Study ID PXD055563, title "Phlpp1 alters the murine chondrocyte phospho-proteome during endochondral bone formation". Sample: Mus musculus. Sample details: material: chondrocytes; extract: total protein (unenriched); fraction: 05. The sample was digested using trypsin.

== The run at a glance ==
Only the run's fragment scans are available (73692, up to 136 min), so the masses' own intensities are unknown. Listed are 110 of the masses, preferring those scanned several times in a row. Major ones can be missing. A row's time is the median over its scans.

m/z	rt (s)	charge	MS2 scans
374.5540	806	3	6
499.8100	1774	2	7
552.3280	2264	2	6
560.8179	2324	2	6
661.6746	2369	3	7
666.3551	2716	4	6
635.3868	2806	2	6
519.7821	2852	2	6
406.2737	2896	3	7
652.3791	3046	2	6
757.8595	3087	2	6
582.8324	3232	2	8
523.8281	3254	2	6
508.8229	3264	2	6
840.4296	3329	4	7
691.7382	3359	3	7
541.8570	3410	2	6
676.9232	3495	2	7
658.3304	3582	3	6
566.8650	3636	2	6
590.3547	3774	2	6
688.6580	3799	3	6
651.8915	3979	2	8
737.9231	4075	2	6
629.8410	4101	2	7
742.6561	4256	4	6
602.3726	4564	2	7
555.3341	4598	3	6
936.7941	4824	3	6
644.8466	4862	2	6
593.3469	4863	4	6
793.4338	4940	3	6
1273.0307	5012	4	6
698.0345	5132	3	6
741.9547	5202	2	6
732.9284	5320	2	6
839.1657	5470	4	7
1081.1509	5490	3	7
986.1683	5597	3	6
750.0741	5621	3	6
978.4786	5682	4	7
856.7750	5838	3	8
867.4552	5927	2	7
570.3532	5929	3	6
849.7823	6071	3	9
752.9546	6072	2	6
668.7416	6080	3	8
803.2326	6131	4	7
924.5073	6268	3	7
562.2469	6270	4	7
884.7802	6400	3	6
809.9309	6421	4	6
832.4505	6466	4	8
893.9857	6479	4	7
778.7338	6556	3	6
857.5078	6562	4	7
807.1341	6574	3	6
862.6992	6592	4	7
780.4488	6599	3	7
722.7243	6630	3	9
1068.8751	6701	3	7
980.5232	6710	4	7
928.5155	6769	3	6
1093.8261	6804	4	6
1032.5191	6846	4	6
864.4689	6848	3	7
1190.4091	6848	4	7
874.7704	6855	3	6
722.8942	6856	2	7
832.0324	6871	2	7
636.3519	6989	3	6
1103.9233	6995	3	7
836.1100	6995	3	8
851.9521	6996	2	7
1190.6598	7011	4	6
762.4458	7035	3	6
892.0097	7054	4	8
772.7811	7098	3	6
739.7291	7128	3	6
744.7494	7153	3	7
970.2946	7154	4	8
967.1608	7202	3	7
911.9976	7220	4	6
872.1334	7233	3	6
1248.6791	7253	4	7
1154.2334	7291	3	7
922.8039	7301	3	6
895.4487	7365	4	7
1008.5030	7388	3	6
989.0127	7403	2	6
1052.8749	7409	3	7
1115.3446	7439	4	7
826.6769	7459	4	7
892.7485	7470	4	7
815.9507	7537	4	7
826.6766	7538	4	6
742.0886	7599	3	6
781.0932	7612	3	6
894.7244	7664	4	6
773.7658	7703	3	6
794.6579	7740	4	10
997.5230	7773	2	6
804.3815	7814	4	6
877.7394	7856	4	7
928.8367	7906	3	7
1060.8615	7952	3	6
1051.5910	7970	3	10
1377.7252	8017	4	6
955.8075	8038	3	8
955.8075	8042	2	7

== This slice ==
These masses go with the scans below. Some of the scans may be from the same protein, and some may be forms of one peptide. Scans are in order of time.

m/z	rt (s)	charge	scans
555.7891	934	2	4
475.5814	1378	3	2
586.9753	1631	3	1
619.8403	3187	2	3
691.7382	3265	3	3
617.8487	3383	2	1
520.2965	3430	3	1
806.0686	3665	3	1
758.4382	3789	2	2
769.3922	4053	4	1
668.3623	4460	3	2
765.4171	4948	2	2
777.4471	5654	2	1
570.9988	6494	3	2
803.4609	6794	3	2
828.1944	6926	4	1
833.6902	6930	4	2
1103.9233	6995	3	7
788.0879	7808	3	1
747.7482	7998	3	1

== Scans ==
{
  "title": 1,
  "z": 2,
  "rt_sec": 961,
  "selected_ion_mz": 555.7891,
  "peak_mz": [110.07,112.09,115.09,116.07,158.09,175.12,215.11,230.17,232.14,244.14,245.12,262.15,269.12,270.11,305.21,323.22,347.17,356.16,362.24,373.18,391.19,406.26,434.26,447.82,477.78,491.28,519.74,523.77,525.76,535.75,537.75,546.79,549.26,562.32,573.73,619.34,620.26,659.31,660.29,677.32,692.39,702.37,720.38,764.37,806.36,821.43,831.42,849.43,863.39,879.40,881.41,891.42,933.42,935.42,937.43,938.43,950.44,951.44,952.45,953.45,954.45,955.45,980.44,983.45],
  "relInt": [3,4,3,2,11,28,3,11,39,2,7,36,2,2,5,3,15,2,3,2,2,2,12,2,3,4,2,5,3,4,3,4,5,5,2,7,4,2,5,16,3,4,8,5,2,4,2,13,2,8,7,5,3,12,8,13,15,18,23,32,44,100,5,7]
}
Matched peaks:
* 175.12 = y1
* 262.15 = y2
* 391.19 = y3
* 549.26 = y5
* 677.32 = y6
* 434.26 = b1
* 562.32 = b2
* 619.34 = b3
* 720.38 = b4
* 849.43 = b5
* 158.09 = y1-NH3
* 244.14 = y2-H2O
* 245.12 = y2-NH3
* 373.18 = y3-H2O
* 659.31 = y6-H2O
* 660.29 = y6-NH3
* 702.37 = b4-H2O
* 831.42 = b5-H2O
* 406.26 = a1
* 692.39 = a4
* 821.43 = a5
* 546.79 = prec-H2O^2
* 112.09 = imm R-NH3
* 305.21 = intact tag
Best candidate: [TMTpro]-EQGTESR 99%
Further peaks fit a co-eluting peptide: [TMTpro]-GETGDDGR, 2+, precursor 555.77. Ions: y2 232.14, y3 347.17, b2 491.28, y6 620.26, b5 764.37, b6 879.40

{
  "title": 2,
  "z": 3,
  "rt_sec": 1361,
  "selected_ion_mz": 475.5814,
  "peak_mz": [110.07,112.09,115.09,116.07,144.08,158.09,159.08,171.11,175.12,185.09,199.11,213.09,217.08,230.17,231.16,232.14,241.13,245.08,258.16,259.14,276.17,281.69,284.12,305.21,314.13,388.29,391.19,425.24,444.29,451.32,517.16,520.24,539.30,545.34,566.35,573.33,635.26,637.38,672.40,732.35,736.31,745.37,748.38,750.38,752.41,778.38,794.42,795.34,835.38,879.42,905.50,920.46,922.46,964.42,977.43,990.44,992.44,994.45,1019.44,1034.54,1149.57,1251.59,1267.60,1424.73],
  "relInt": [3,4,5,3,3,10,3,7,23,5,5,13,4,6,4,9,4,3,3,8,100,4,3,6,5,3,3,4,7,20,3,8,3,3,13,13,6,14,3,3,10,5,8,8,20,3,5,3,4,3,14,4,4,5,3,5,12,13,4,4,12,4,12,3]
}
Matched peaks:
* 175.12 = y1
* 276.17 = y2
* 391.19 = y3
* 520.24 = y4
* 635.26 = y5
* 736.31 = y6
* 835.38 = y7
* 964.42 = y8
* 231.16 = b1^2
* 905.50 = b5
* 1034.54 = b6
* 1149.57 = b7
* 158.09 = y1-NH3
* 258.16 = y2-H2O
* 259.14 = y2-NH3
* 573.33 = b2-NH3
* 672.40 = b3-NH3
* 1424.73 = prec
* 217.08 = internal TD
* 245.08 = internal DE
* 112.09 = imm R-NH3
* 305.21 = intact tag
Best candidate: [TMTpro]-REVTDEDTR 99%

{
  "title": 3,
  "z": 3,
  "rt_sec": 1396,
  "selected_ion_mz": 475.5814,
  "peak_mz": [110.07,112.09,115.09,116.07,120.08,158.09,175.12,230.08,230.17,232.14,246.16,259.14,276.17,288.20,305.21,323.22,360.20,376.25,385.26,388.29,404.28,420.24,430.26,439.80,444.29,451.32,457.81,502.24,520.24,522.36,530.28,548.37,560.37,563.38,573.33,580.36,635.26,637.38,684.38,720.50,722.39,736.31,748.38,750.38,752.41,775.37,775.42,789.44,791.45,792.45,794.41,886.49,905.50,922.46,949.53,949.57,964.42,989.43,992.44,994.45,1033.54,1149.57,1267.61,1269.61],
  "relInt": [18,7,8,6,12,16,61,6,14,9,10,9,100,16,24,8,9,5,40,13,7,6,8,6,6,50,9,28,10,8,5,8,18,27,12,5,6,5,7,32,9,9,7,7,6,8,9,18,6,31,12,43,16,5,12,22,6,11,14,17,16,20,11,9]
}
Same precursor as scan 2. Recurring here: scan 2's b5, b7, y1, y2, y4, y5, y6 and y8.
Matched peaks:
* 175.12 = y1
* 276.17 = y2
* 520.24 = y4
* 635.26 = y5
* 736.31 = y6
* 964.42 = y8
* 905.50 = b5
* 1149.57 = b7
* 158.09 = y1-NH3
* 259.14 = y2-NH3
* 573.33 = b2-NH3
* 112.09 = imm R-NH3
* 305.21 = intact tag
Best candidate: [TMTpro]-REVTDEDTR 99%

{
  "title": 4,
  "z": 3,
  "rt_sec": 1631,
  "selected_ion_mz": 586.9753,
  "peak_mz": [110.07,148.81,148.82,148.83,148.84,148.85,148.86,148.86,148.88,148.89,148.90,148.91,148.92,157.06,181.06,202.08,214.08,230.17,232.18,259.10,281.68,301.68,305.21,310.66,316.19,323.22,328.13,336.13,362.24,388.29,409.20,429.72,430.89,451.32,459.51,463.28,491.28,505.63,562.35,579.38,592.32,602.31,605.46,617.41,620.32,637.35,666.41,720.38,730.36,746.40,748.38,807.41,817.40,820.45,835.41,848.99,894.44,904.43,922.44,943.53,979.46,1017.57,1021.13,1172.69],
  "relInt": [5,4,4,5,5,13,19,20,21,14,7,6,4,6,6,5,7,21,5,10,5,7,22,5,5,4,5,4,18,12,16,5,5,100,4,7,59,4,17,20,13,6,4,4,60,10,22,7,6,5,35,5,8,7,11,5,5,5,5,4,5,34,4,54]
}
Matched peaks:
* 451.32 = y1
* 579.38 = y2
* 666.41 = y3
* 362.24 = b1
* 491.28 = b2
* 620.32 = b3
* 748.38 = b4
* 835.41 = b5
* 922.44 = b6
* 979.46 = b7
* 562.35 = y2-NH3
* 281.68 = y2-NH3^2
* 820.45 = y5-NH3
* 602.31 = b3-H2O
* 730.36 = b4-H2O
* 817.40 = b5-H2O
* 904.43 = b6-H2O
* 463.28 = a2
* 592.32 = a3
* 720.38 = a4
* 807.41 = a5
* 894.44 = a6
* 202.08 = internal NS
* 259.10 = internal SGN
* 305.21 = intact tag
Best candidate: [TMTpro]-GEEQSSGNSQK[TMTpro] 99%

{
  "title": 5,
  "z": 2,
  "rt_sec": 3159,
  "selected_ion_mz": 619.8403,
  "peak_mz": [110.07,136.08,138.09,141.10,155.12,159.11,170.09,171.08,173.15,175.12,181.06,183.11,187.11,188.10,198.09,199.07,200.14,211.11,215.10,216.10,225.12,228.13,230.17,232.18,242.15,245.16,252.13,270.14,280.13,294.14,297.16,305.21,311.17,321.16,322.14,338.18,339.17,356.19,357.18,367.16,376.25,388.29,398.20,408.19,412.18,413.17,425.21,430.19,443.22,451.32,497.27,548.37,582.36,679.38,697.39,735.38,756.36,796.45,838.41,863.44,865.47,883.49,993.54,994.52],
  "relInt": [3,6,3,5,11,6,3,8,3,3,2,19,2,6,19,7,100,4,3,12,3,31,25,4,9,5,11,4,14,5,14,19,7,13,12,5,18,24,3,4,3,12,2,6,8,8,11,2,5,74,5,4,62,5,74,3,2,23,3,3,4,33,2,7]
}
Matched peaks:
* 451.32 = y1
* 582.36 = y2
* 697.39 = y3
* 796.45 = y4
* 883.49 = y5
* 228.13 = b2
* 356.19 = b3
* 443.22 = b4
* 679.38 = y3-H2O
* 865.47 = y5-H2O
* 993.54 = y6-H2O
* 994.52 = y6-NH3
* 497.27 = y6-H2O^2
* 211.11 = b2-NH3
* 338.18 = b3-H2O
* 339.17 = b3-NH3
* 425.21 = b4-H2O
* 200.14 = a2
* 159.11 = internal SV-CO
* 187.11 = internal SV
* 188.10 = internal QS-CO
* 198.09 = internal QS-H2O
* 215.10 = internal VD
* 216.10 = internal QS
* 242.15 = internal LQ
* 430.19 = internal QSVD
* 305.21 = intact tag
Best candidate: NLQSVDMK[TMTpro] 99%

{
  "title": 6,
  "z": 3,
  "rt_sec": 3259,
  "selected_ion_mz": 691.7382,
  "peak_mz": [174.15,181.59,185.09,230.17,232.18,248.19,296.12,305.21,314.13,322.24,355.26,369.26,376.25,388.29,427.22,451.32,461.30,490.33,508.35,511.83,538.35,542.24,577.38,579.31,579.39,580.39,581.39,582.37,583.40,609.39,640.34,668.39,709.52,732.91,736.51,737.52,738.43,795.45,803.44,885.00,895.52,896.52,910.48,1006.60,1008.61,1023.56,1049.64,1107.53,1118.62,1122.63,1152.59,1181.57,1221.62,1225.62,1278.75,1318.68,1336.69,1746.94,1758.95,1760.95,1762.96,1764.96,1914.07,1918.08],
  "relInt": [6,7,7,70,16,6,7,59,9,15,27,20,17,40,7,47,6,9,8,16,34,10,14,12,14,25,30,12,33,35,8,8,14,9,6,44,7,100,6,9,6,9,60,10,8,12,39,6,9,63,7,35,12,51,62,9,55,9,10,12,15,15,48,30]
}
Matched peaks:
* 451.32 = y1
* 538.35 = y2
* 609.39 = y3
* 738.43 = y4
* 795.45 = y5
* 910.48 = y6
* 1023.56 = y7
* 1336.69 = y10
* 737.52 = b1
* 369.26 = b1^2
* 461.30 = b3^2
* 582.37 = b5^2
* 1278.75 = b6
* 668.39 = b7^2
* 732.91 = b8^2
* 1221.62 = y9-H2O
* 1318.68 = y10-H2O
* 709.52 = a1
* 296.12 = internal PSE-H2O
* 314.13 = internal PSE
* 427.22 = internal PSEL
* 542.24 = internal PSELN[Deamidated]
* 305.21 = intact tag
Best candidate: [TMTpro]-K[TMTpro]PSELN[Deamidated]GEASK[TMTpro] 99%

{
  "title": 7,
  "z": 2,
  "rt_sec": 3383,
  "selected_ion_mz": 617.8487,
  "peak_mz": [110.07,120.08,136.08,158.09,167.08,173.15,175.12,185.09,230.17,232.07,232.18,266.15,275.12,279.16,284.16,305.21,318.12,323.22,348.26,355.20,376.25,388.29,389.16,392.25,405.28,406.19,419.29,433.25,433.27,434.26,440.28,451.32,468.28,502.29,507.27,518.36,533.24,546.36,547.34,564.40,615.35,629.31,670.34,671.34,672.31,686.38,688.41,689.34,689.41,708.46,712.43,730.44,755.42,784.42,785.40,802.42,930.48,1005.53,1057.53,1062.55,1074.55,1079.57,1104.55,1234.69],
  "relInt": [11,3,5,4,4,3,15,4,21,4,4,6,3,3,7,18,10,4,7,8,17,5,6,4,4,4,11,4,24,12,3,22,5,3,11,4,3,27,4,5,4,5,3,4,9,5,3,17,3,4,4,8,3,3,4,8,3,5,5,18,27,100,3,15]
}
Matched peaks:
* 175.12 = y1
* 406.19 = y3
* 689.34 = y6
* 802.42 = y7
* 433.27 = b1
* 546.36 = b2
* 730.44 = b4
* 158.09 = y1-NH3
* 318.12 = y2-NH3
* 389.16 = y3-NH3
* 672.31 = y6-NH3
* 785.40 = y7-NH3
* 712.43 = b4-H2O
* 405.28 = a1
* 518.36 = a2
* 1234.69 = prec
* 266.15 = internal PSV-H2O
* 284.16 = internal PSV
* 355.20 = internal PSVA
* 305.21 = intact tag
Best candidate: [TMTpro]-QLPSVAC[Carbamidomethyl]R 99%

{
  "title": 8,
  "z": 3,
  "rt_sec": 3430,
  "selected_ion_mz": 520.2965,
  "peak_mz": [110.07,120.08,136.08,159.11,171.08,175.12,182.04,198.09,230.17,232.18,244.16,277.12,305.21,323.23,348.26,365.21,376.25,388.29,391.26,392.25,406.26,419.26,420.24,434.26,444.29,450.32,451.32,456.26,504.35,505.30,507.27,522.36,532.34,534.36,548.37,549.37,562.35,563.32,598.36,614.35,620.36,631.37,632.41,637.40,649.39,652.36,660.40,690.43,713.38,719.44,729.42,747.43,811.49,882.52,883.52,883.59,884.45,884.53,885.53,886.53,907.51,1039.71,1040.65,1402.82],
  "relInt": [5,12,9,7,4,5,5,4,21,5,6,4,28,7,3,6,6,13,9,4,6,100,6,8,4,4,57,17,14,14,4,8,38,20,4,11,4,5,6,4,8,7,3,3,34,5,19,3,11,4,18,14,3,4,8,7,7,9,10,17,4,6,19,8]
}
Matched peaks:
* 451.32 = y1
* 598.36 = y2
* 713.38 = y3
* 419.26 = b1
* 532.34 = b2
* 660.40 = b3
* 747.43 = b4
* 534.36 = y2-CH4SO
* 649.39 = y3-CH4SO
* 729.42 = b4-H2O
* 391.26 = a1
* 504.35 = a2
* 632.41 = a3
* 719.44 = a4
* 305.21 = intact tag
Best candidate: [TMTpro]-NLQSVDM[Oxidation]K[TMTpro] 99%

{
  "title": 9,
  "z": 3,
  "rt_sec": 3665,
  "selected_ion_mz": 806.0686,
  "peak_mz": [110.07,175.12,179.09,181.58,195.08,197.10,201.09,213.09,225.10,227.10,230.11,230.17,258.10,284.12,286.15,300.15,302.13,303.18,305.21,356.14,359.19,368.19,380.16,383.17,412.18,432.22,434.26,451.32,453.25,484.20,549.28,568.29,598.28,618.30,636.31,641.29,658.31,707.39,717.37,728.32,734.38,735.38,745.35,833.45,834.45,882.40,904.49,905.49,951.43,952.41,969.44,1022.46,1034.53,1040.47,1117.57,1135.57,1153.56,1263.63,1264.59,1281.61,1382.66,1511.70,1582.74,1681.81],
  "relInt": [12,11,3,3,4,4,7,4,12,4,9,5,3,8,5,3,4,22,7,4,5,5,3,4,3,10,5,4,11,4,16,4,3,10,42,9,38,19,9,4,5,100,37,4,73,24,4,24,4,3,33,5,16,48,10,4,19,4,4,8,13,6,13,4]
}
Matched peaks:
* 175.12 = y1
* 303.18 = y2
* 432.22 = y3
* 658.31 = y5
* 745.35 = y6
* 882.40 = y7
* 969.44 = y8
* 1040.47 = y9
* 1153.56 = y10
* 1281.61 = y11
* 1382.66 = y12
* 1511.70 = y13
* 1582.74 = y14
* 1681.81 = y15
* 434.26 = b1
* 549.28 = b2
* 636.31 = b3
* 735.38 = b4
* 834.45 = b5
* 905.49 = b6
* 1034.53 = b7
* 1135.57 = b8
* 1263.63 = b9
* 286.15 = y2-NH3
* 641.29 = y5-NH3
* 728.32 = y6-NH3
* 951.43 = y8-H2O
* 952.41 = y8-NH3
* 1022.46 = y9-H2O
* 1264.59 = y11-NH3
* 618.30 = b3-H2O
* 717.37 = b4-H2O
* 1117.57 = b8-H2O
* 707.39 = a4
* 197.10 = internal SH-CO
* 201.09 = internal AE
* 225.10 = internal SH
* 227.10 = internal PE
* 230.11 = internal TQ
* 284.12 = internal DSV-H2O
* 300.15 = internal VAE
* 302.13 = internal DSV
* 356.14 = internal PEE
* 383.17 = internal ASHS
* 484.20 = internal PEEQ
* 110.07 = imm H
* 305.21 = intact tag
Best candidate: [TMTpro]-EDSVVAETQLASHSPEEQR 99%

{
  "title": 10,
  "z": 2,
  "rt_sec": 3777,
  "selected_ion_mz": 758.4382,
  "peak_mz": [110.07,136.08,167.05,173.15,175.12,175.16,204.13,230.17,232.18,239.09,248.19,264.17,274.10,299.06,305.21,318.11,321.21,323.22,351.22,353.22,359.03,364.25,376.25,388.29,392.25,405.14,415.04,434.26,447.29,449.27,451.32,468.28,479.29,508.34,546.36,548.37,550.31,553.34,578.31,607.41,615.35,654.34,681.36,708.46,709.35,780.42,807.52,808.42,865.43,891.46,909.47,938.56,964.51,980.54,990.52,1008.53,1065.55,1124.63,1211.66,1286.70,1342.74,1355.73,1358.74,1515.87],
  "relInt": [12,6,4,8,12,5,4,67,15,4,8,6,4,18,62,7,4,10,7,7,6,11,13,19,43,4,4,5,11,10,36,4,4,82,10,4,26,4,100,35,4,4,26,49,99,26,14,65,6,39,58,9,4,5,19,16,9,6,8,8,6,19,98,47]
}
Matched peaks:
* 451.32 = y1
* 508.34 = y2
* 607.41 = y3
* 708.46 = y4
* 807.52 = y5
* 938.56 = y6
* 1124.63 = y8
* 392.25 = b1
* 449.27 = b2
* 578.31 = b3
* 709.35 = b4
* 808.42 = b5
* 909.47 = b6
* 1008.53 = b7
* 1065.55 = b8
* 891.46 = b6-H2O
* 990.52 = b7-H2O
* 364.25 = a1
* 550.31 = a3
* 681.36 = a4
* 780.42 = a5
* 980.54 = a7
* 1515.87 = prec
* 318.11 = internal GEM
* 305.21 = intact tag
Best candidate: [TMTpro]-SGEMVTVGK[TMTpro] 99%

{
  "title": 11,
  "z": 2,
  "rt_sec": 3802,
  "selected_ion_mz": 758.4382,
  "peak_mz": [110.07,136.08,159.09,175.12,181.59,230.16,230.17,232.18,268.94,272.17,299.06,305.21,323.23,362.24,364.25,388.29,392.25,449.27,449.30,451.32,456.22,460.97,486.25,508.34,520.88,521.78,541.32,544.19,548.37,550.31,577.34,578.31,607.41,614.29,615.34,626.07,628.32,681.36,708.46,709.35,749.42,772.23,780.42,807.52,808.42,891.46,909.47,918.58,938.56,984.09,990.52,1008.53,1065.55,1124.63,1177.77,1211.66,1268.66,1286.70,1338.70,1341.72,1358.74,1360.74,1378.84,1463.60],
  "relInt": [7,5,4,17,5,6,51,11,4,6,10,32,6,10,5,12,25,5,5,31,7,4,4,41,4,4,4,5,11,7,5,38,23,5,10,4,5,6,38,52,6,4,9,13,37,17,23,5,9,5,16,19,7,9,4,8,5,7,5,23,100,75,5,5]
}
Same precursor as scan 10 and at about the same time. Recurring here: scan 10's b8, y1, y2, y3, y4, y5, y6 and y8.
Matched peaks:
* 451.32 = y1
* 508.34 = y2
* 607.41 = y3
* 708.46 = y4
* 807.52 = y5
* 938.56 = y6
* 1124.63 = y8
* 392.25 = b1
* 449.27 = b2
* 578.31 = b3
* 709.35 = b4
* 808.42 = b5
* 909.47 = b6
* 1008.53 = b7
* 1065.55 = b8
* 891.46 = b6-H2O
* 990.52 = b7-H2O
* 364.25 = a1
* 550.31 = a3
* 681.36 = a4
* 780.42 = a5
* 305.21 = intact tag
Best candidate: [TMTpro]-SGEMVTVGK[TMTpro] 99%

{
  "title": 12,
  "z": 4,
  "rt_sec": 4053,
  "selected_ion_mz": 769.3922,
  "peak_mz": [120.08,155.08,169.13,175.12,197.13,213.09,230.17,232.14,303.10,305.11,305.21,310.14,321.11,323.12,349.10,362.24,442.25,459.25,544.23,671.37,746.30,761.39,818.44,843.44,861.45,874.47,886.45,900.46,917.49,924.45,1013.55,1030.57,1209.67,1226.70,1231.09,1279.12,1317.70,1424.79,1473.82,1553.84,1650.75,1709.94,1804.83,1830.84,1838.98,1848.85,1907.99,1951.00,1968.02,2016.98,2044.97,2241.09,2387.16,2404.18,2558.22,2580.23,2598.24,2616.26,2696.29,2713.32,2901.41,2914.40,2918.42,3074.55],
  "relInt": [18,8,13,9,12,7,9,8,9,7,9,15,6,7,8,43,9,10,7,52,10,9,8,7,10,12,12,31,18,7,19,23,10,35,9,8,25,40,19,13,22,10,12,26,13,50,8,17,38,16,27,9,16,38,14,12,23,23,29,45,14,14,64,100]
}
Matched peaks:
* 175.12 = y1
* 232.14 = y2
* 917.49 = y10
* 459.25 = y10^2
* 1030.57 = y11
* 1226.70 = y13
* 1424.79 = y15
* 1553.84 = y16
* 1709.94 = y17
* 1838.98 = y18
* 1968.02 = y19
* 2404.18 = y23
* 2713.32 = y26
* 362.24 = b1
* 671.37 = b4
* 818.44 = b5
* 1650.75 = b12
* 1848.85 = b14
* 2044.97 = b16
* 2616.26 = b23
* 442.25 = y4-NH3
* 843.44 = y9-NH3
* 900.46 = y10-NH3
* 1013.55 = y11-NH3
* 1209.67 = y13-NH3
* 1951.00 = y19-NH3
* 2387.16 = y23-NH3
* 2696.29 = y26-NH3
* 1830.84 = b14-H2O
* 2598.24 = b23-H2O
* 2016.98 = a16
* 3074.55 = prec
* 169.13 = internal PV-CO
* 197.13 = internal PV
* 213.09 = internal PD
* 310.14 = internal PPD
* 544.23 = internal EERE
* 120.08 = imm F
* 305.21 = intact tag
Best candidate: [TMTpro]-GPPDFSSDEEREPTPVLGSGASVGR[Methyl]GR 85%

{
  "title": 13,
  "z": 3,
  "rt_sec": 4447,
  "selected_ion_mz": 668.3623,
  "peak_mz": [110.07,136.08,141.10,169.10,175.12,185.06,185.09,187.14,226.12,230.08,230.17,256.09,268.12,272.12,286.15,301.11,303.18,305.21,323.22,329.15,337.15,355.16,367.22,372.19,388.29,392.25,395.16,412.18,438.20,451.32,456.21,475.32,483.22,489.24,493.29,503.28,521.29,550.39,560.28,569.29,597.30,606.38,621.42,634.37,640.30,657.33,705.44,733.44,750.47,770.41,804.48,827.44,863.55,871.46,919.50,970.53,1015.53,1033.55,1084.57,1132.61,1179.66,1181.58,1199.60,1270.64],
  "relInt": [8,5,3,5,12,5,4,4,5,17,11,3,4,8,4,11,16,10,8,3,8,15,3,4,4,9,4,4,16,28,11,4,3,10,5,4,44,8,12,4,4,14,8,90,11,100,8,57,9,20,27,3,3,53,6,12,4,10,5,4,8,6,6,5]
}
Matched peaks:
* 175.12 = y1
* 303.18 = y2
* 489.24 = y4
* 560.28 = y5
* 657.33 = y6
* 770.41 = y7
* 871.46 = y8
* 970.53 = y9
* 1084.57 = y10
* 1199.60 = y11
* 1270.64 = y12
* 392.25 = b1
* 521.29 = b2
* 634.37 = b3
* 733.44 = b4
* 804.48 = b5
* 919.50 = b6
* 1033.55 = b7
* 1132.61 = b8
* 286.15 = y2-NH3
* 640.30 = y6-NH3
* 1181.58 = y11-H2O
* 503.28 = b2-H2O
* 1015.53 = b7-H2O
* 493.29 = a2
* 606.38 = a3
* 705.44 = a4
* 141.10 = internal PA-CO
* 169.10 = internal PA
* 226.12 = internal PAG
* 230.08 = internal N[Deamidated]N
* 301.11 = internal AN[Deamidated]N
* 329.15 = internal N[Deamidated]NV
* 355.16 = internal PAGE
* 483.22 = internal PAGEQ
* 305.21 = intact tag
Best candidate: [TMTpro]-SELVAN[Deamidated]NVTLPAGEQR 98%

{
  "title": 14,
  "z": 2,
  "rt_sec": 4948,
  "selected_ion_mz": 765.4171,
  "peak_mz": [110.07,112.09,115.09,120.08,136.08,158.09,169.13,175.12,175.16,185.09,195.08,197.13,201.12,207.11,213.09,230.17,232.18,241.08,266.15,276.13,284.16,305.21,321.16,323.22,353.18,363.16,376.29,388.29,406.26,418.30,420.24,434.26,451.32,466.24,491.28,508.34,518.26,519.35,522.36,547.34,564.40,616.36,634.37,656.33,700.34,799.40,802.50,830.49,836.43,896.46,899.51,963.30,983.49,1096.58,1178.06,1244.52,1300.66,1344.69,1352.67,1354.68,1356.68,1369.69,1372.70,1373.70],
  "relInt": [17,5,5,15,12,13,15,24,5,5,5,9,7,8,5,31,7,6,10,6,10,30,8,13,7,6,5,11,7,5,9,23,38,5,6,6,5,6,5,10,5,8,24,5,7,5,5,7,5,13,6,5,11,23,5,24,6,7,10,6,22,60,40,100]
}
Matched peaks:
* 175.12 = y1
* 466.24 = y3
* 700.34 = y5
* 799.40 = y6
* 896.46 = y7
* 983.49 = y8
* 1096.58 = y9
* 434.26 = b1
* 547.34 = b2
* 634.37 = b3
* 830.49 = b5
* 158.09 = y1-NH3
* 321.16 = y2-NH3
* 616.36 = b3-H2O
* 899.51 = b6-H2O
* 406.26 = a1
* 519.35 = a2
* 802.50 = a5
* 266.15 = internal SPV-H2O
* 284.16 = internal SPV
* 363.16 = internal SFQ
* 112.09 = imm R-NH3
* 120.08 = imm F
* 136.08 = imm Y
* 305.21 = intact tag
Best candidate: [TMTpro]-ELSPVSFQYR 99%

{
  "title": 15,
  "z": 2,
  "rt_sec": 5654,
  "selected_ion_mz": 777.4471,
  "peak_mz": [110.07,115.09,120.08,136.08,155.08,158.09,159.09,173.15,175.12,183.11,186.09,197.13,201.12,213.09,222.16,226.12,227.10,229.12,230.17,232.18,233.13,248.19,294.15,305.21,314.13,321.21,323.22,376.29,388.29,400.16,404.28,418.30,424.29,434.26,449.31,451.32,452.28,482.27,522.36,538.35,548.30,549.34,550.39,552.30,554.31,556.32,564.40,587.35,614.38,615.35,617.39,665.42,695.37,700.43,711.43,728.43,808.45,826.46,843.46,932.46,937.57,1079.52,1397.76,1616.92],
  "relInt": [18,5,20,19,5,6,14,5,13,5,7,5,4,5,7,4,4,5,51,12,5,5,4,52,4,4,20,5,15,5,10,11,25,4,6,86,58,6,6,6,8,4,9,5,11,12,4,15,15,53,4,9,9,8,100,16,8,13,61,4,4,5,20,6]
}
Matched peaks:
* 451.32 = y1
* 614.38 = y2
* 711.43 = y3
* 826.46 = y4
* 452.28 = b1
* 615.35 = b2
* 728.43 = b3
* 843.46 = b4
* 808.45 = y4-H2O
* 424.29 = a1
* 587.35 = a2
* 700.43 = a3
* 201.12 = internal ID-CO
* 213.09 = internal DP
* 229.12 = internal ID
* 120.08 = imm F
* 136.08 = imm Y
* 305.21 = intact tag
Best candidate: [TMTpro]-FYIDPYK[TMTpro] 99%

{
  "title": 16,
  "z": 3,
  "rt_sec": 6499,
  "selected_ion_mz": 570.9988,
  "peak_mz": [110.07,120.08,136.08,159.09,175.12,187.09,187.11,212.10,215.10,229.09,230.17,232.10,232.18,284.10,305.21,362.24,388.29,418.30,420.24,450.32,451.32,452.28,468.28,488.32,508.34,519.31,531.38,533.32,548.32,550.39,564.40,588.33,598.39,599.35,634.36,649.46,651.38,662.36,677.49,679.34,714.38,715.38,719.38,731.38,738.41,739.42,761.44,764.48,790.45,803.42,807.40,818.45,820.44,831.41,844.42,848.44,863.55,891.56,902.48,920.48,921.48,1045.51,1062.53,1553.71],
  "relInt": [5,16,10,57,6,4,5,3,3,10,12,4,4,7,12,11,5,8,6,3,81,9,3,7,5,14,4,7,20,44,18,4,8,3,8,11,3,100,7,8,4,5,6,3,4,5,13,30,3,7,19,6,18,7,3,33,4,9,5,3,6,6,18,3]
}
Matched peaks:
* 451.32 = y1
* 550.39 = y2
* 649.46 = y3
* 764.48 = y4
* 863.55 = y5
* 362.24 = b1
* 548.32 = b2
* 662.36 = b3
* 848.44 = b4
* 1062.53 = b6
* 831.41 = b4-NH3
* 1045.51 = b6-NH3
* 634.36 = a3
* 820.44 = a4
* 187.11 = internal VD-CO
* 215.10 = internal VD
* 159.09 = imm W
* 305.21 = intact tag
Best candidate: [TMTpro]-GWNWVDVVK[TMTpro] 99%

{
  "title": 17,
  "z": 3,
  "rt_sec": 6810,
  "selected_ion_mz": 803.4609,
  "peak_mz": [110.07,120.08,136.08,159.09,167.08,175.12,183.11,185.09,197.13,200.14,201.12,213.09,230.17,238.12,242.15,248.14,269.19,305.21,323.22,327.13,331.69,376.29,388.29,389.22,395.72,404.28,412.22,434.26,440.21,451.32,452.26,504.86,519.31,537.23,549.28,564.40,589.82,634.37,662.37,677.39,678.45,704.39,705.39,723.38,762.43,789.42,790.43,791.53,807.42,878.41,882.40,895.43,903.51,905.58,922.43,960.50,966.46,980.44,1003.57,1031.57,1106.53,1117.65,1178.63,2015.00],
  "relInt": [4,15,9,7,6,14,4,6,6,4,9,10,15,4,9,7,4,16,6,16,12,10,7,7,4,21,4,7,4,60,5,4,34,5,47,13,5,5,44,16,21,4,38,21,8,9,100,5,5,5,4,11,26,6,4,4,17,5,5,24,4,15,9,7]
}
Matched peaks:
* 451.32 = y1
* 564.40 = y2
* 678.45 = y3
* 791.53 = y4
* 905.58 = y5
* 1117.65 = y7
* 434.26 = b1
* 549.28 = b2
* 662.37 = b3
* 790.43 = b4
* 903.51 = b5
* 1031.57 = b6
* 1178.63 = b7
* 1003.57 = y6-NH3
* 634.37 = a3
* 762.43 = a4
* 185.09 = internal PD-CO
* 213.09 = internal PD
* 242.15 = internal IQ
* 327.13 = internal PDN
* 389.22 = internal IQF
* 440.21 = internal LPDN
* 120.08 = imm F
* 305.21 = intact tag
Best candidate: [TMTpro]-EDIQIQFLPDNINIK[TMTpro] 99%

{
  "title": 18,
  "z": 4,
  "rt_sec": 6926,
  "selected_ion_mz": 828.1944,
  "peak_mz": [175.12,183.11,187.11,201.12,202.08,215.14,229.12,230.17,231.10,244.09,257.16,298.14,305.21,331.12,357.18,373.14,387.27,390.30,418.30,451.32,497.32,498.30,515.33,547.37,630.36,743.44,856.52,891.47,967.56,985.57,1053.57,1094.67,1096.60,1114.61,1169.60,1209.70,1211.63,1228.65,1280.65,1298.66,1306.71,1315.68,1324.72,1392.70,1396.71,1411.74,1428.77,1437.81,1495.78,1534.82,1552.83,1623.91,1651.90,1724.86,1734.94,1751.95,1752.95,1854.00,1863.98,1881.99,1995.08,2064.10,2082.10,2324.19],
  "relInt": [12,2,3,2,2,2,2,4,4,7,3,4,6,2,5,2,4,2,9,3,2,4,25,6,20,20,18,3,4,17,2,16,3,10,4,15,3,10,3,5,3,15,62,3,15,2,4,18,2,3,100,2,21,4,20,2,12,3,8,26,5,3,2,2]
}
Matched peaks:
* 175.12 = y1
* 387.27 = y3
* 515.33 = y4
* 630.36 = y5
* 743.44 = y6
* 856.52 = y7
* 985.57 = y8
* 1114.61 = y9
* 1228.65 = y10
* 1315.68 = y11
* 1428.77 = y12
* 418.30 = b1
* 1094.67 = b4
* 1209.70 = b5
* 1324.72 = b6
* 1437.81 = b7
* 1552.83 = b8
* 1651.90 = b9
* 1752.95 = b10
* 1881.99 = b11
* 1995.08 = b12
* 2082.10 = b13
* 257.16 = y2-NH3
* 497.32 = y4-H2O
* 498.30 = y4-NH3
* 967.56 = y8-H2O
* 1096.60 = y9-H2O
* 1211.63 = y10-NH3
* 1298.66 = y11-NH3
* 1411.74 = y12-NH3
* 1306.71 = b6-H2O
* 1534.82 = b8-H2O
* 1734.94 = b10-H2O
* 1863.98 = b11-H2O
* 2064.10 = b13-H2O
* 390.30 = a1
* 1623.91 = a9
* 1854.00 = a11
* 183.11 = internal VT-H2O
* 201.12 = internal VT
* 202.08 = internal SN
* 229.12 = internal DL
* 231.10 = internal TE
* 244.09 = internal NE
* 331.12 = internal SNE
* 357.18 = internal LDQ
* 373.14 = internal NEE
* 305.21 = intact tag
Best candidate: [TMTpro]-LEDK[TMTpro]DDLDVTELSNEELLDQLVR 99%

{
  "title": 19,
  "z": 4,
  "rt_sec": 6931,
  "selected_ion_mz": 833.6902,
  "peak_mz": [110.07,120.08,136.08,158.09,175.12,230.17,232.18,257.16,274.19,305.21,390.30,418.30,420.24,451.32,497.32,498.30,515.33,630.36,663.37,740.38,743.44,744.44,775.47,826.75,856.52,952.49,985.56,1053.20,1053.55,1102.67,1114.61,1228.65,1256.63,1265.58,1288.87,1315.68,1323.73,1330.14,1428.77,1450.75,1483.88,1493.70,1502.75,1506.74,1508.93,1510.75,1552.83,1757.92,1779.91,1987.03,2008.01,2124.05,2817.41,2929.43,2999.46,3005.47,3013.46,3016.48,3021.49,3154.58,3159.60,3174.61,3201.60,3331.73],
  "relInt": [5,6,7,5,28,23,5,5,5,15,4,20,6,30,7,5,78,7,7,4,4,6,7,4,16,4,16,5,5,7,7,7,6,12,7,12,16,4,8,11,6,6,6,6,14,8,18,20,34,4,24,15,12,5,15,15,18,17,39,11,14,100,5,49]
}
Matched peaks: no assignments
Best candidate: unidentified

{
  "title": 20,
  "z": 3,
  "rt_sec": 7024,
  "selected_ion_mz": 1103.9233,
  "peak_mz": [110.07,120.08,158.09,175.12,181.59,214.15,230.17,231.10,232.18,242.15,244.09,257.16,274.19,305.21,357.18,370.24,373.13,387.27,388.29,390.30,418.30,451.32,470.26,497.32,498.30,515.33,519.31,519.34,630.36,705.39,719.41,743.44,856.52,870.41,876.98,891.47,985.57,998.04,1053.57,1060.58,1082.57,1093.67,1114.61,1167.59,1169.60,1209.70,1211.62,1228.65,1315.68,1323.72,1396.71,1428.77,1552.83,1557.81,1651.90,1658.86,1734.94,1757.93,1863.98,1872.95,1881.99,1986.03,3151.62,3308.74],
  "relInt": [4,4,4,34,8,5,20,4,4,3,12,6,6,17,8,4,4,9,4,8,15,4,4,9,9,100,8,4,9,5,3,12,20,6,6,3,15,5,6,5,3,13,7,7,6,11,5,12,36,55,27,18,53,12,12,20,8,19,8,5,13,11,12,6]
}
The same neutral mass as scan 18, at another charge, but 2 min later. The peaks in common include that scan's y5, y6, y7, y8, y9, y10, y11 and y12.
Matched peaks:
* 175.12 = y1
* 274.19 = y2
* 387.27 = y3
* 515.33 = y4
* 630.36 = y5
* 743.44 = y6
* 856.52 = y7
* 985.57 = y8
* 1114.61 = y9
* 1228.65 = y10
* 1315.68 = y11
* 1428.77 = y12
* 1557.81 = y13
* 1658.86 = y14
* 1757.93 = y15
* 1872.95 = y16
* 1986.03 = y17
* 418.30 = b1
* 1209.70 = b5
* 719.41 = b7^2
* 1552.83 = b8
* 1651.90 = b9
* 876.98 = b10^2
* 1881.99 = b11
* 998.04 = b12^2
* 158.09 = y1-NH3
* 257.16 = y2-NH3
* 370.24 = y3-NH3
* 497.32 = y4-H2O
* 498.30 = y4-NH3
* 1211.62 = y10-NH3
* 1734.94 = b10-H2O
* 1863.98 = b11-H2O
* 390.30 = a1
* 519.34 = a2
* 214.15 = internal QL-CO
* 231.10 = internal TE
* 242.15 = internal QL
* 244.09 = internal NE
* 357.18 = internal LDQ
* 373.13 = internal NEE
* 470.26 = internal LLDQ
* 305.21 = intact tag
Best candidate: [TMTpro]-LEDK[TMTpro]DDLDVTELSNEELLDQLVR 99%

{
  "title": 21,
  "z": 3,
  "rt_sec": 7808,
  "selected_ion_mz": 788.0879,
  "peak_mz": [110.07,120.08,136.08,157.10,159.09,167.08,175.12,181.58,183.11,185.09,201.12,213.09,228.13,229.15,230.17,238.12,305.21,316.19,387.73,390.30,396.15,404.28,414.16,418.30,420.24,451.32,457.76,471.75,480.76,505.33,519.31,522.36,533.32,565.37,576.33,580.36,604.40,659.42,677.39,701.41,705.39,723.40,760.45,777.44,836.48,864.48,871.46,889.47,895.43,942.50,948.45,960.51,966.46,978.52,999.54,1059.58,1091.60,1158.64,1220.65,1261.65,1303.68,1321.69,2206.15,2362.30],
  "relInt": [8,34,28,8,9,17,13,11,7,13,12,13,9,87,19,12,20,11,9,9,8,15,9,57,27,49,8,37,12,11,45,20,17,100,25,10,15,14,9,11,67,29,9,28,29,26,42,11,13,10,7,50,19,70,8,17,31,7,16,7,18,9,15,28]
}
Matched peaks:
* 229.15 = y2
* 316.19 = y3
* 418.30 = b1
* 565.37 = b2
* 777.44 = b4
* 864.48 = b5
* 978.52 = b6
* 1091.60 = b7
* 1220.65 = b8
* 1321.69 = b9
* 960.51 = b6-H2O
* 1303.68 = b9-H2O
* 390.30 = a1
* 836.48 = a5
* 414.16 = internal PDSN
* 120.08 = imm F
* 305.21 = intact tag
Best candidate: [TMTpro]-LFPDSNLETVLNNDGLSPL 99%

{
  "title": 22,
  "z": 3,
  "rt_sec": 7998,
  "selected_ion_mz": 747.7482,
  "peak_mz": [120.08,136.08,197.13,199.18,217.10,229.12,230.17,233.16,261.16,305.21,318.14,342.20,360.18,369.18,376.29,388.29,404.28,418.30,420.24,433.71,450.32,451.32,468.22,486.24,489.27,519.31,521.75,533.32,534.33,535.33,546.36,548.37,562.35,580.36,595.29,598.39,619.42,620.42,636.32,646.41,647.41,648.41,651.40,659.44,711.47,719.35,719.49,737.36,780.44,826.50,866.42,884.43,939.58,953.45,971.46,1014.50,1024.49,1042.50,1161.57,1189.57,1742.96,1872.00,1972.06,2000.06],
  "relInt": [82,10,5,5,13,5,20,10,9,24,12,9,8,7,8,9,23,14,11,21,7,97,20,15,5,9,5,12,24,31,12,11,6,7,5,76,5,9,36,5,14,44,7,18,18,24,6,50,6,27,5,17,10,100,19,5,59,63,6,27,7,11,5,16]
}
Matched peaks:
* 451.32 = y1
* 598.39 = y2
* 711.47 = y3
* 826.50 = y4
* 939.58 = y5
* 420.24 = b1
* 636.32 = b3
* 737.36 = b4
* 884.43 = b5
* 971.46 = b6
* 1042.50 = b7
* 1189.57 = b8
* 719.35 = b4-H2O
* 866.42 = b5-H2O
* 953.45 = b6-H2O
* 1024.49 = b7-H2O
* 1014.50 = a7
* 1161.57 = a8
* 229.12 = internal LD
* 233.16 = internal FL-CO
* 261.16 = internal FL
* 342.20 = internal LLD
* 489.27 = internal FLLD
* 120.08 = imm F
* 305.21 = intact tag
Best candidate: [TMTpro]-DSETFSAFLLDLFK[TMTpro] 99%

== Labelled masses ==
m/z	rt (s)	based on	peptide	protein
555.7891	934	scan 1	[TMTpro]-EQGTESR	Tmpo
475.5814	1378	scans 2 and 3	[TMTpro]-REVTDEDTR	Trpv4
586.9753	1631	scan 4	[TMTpro]-GEEQSSGNSQK[TMTpro]	Recql
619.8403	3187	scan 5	NLQSVDMK[TMTpro]	Cd44
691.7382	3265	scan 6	[TMTpro]-K[TMTpro]PSELN[Deamidated]GEASK[TMTpro]	Cd44
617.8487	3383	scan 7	[TMTpro]-QLPSVAC[Carbamidomethyl]R	Tmpo
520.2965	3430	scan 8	[TMTpro]-NLQSVDM[Oxidation]K[TMTpro]	Cd44
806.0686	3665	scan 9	[TMTpro]-EDSVVAETQLASHSPEEQR	Lmo7
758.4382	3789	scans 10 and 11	[TMTpro]-SGEMVTVGK[TMTpro]	Trpv4
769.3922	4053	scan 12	[TMTpro]-GPPDFSSDEEREPTPVLGSGASVGR[Methyl]GR	Tmpo
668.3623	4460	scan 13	[TMTpro]-SELVAN[Deamidated]NVTLPAGEQR	Tmpo
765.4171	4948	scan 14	[TMTpro]-ELSPVSFQYR	Rwdd4
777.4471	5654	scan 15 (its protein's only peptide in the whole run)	[TMTpro]-FYIDPYK[TMTpro]	Gar1 (rests on one peptide)
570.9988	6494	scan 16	[TMTpro]-GWNWVDVVK[TMTpro]	Rwdd4
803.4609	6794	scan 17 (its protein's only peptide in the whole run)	[TMTpro]-EDIQIQFLPDNINIK[TMTpro]	Nudcd1 (rests on one peptide)
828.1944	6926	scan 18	[TMTpro]-LEDK[TMTpro]DDLDVTELSNEELLDQLVR	Tmpo
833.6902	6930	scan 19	unassigned	-
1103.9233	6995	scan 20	[TMTpro]-LEDK[TMTpro]DDLDVTELSNEELLDQLVR	Tmpo
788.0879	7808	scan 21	[TMTpro]-LFPDSNLETVLNNDGLSPL	Trpv4
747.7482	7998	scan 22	[TMTpro]-DSETFSAFLLDLFK[TMTpro]	Trpv4

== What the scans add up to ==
- Scans 1, 7, 12, 13, 18 and 20: 5 peptides of Lamina-associated polypeptide 2, isoforms alpha/zeta (Tmpo, Q61033). These scans cover residues 18-33, 61-87, 103-125, 150-156 and 511-518 of its 693 residues.
- Scans 2, 3, 10, 11, 21 and 22: 4 peptides of Transient receptor potential cation channel subfamily V member 4 (Trpv4, Q9EPK8). These scans cover residues 356-374, 392-400, 662-675 and 758-766 of its 871 residues.
- Scans 5, 6 and 8: 2 peptides of CD44 antigen (Cd44, P15379). These scans cover residues 731-741 and 768-775 of its 778 residues.
- Scans 14 and 16: 2 peptides of RWD domain-containing protein 4 (Rwdd4, Q9CPR1). These scans cover residues 26-35 and 169-177 of its 188 residues.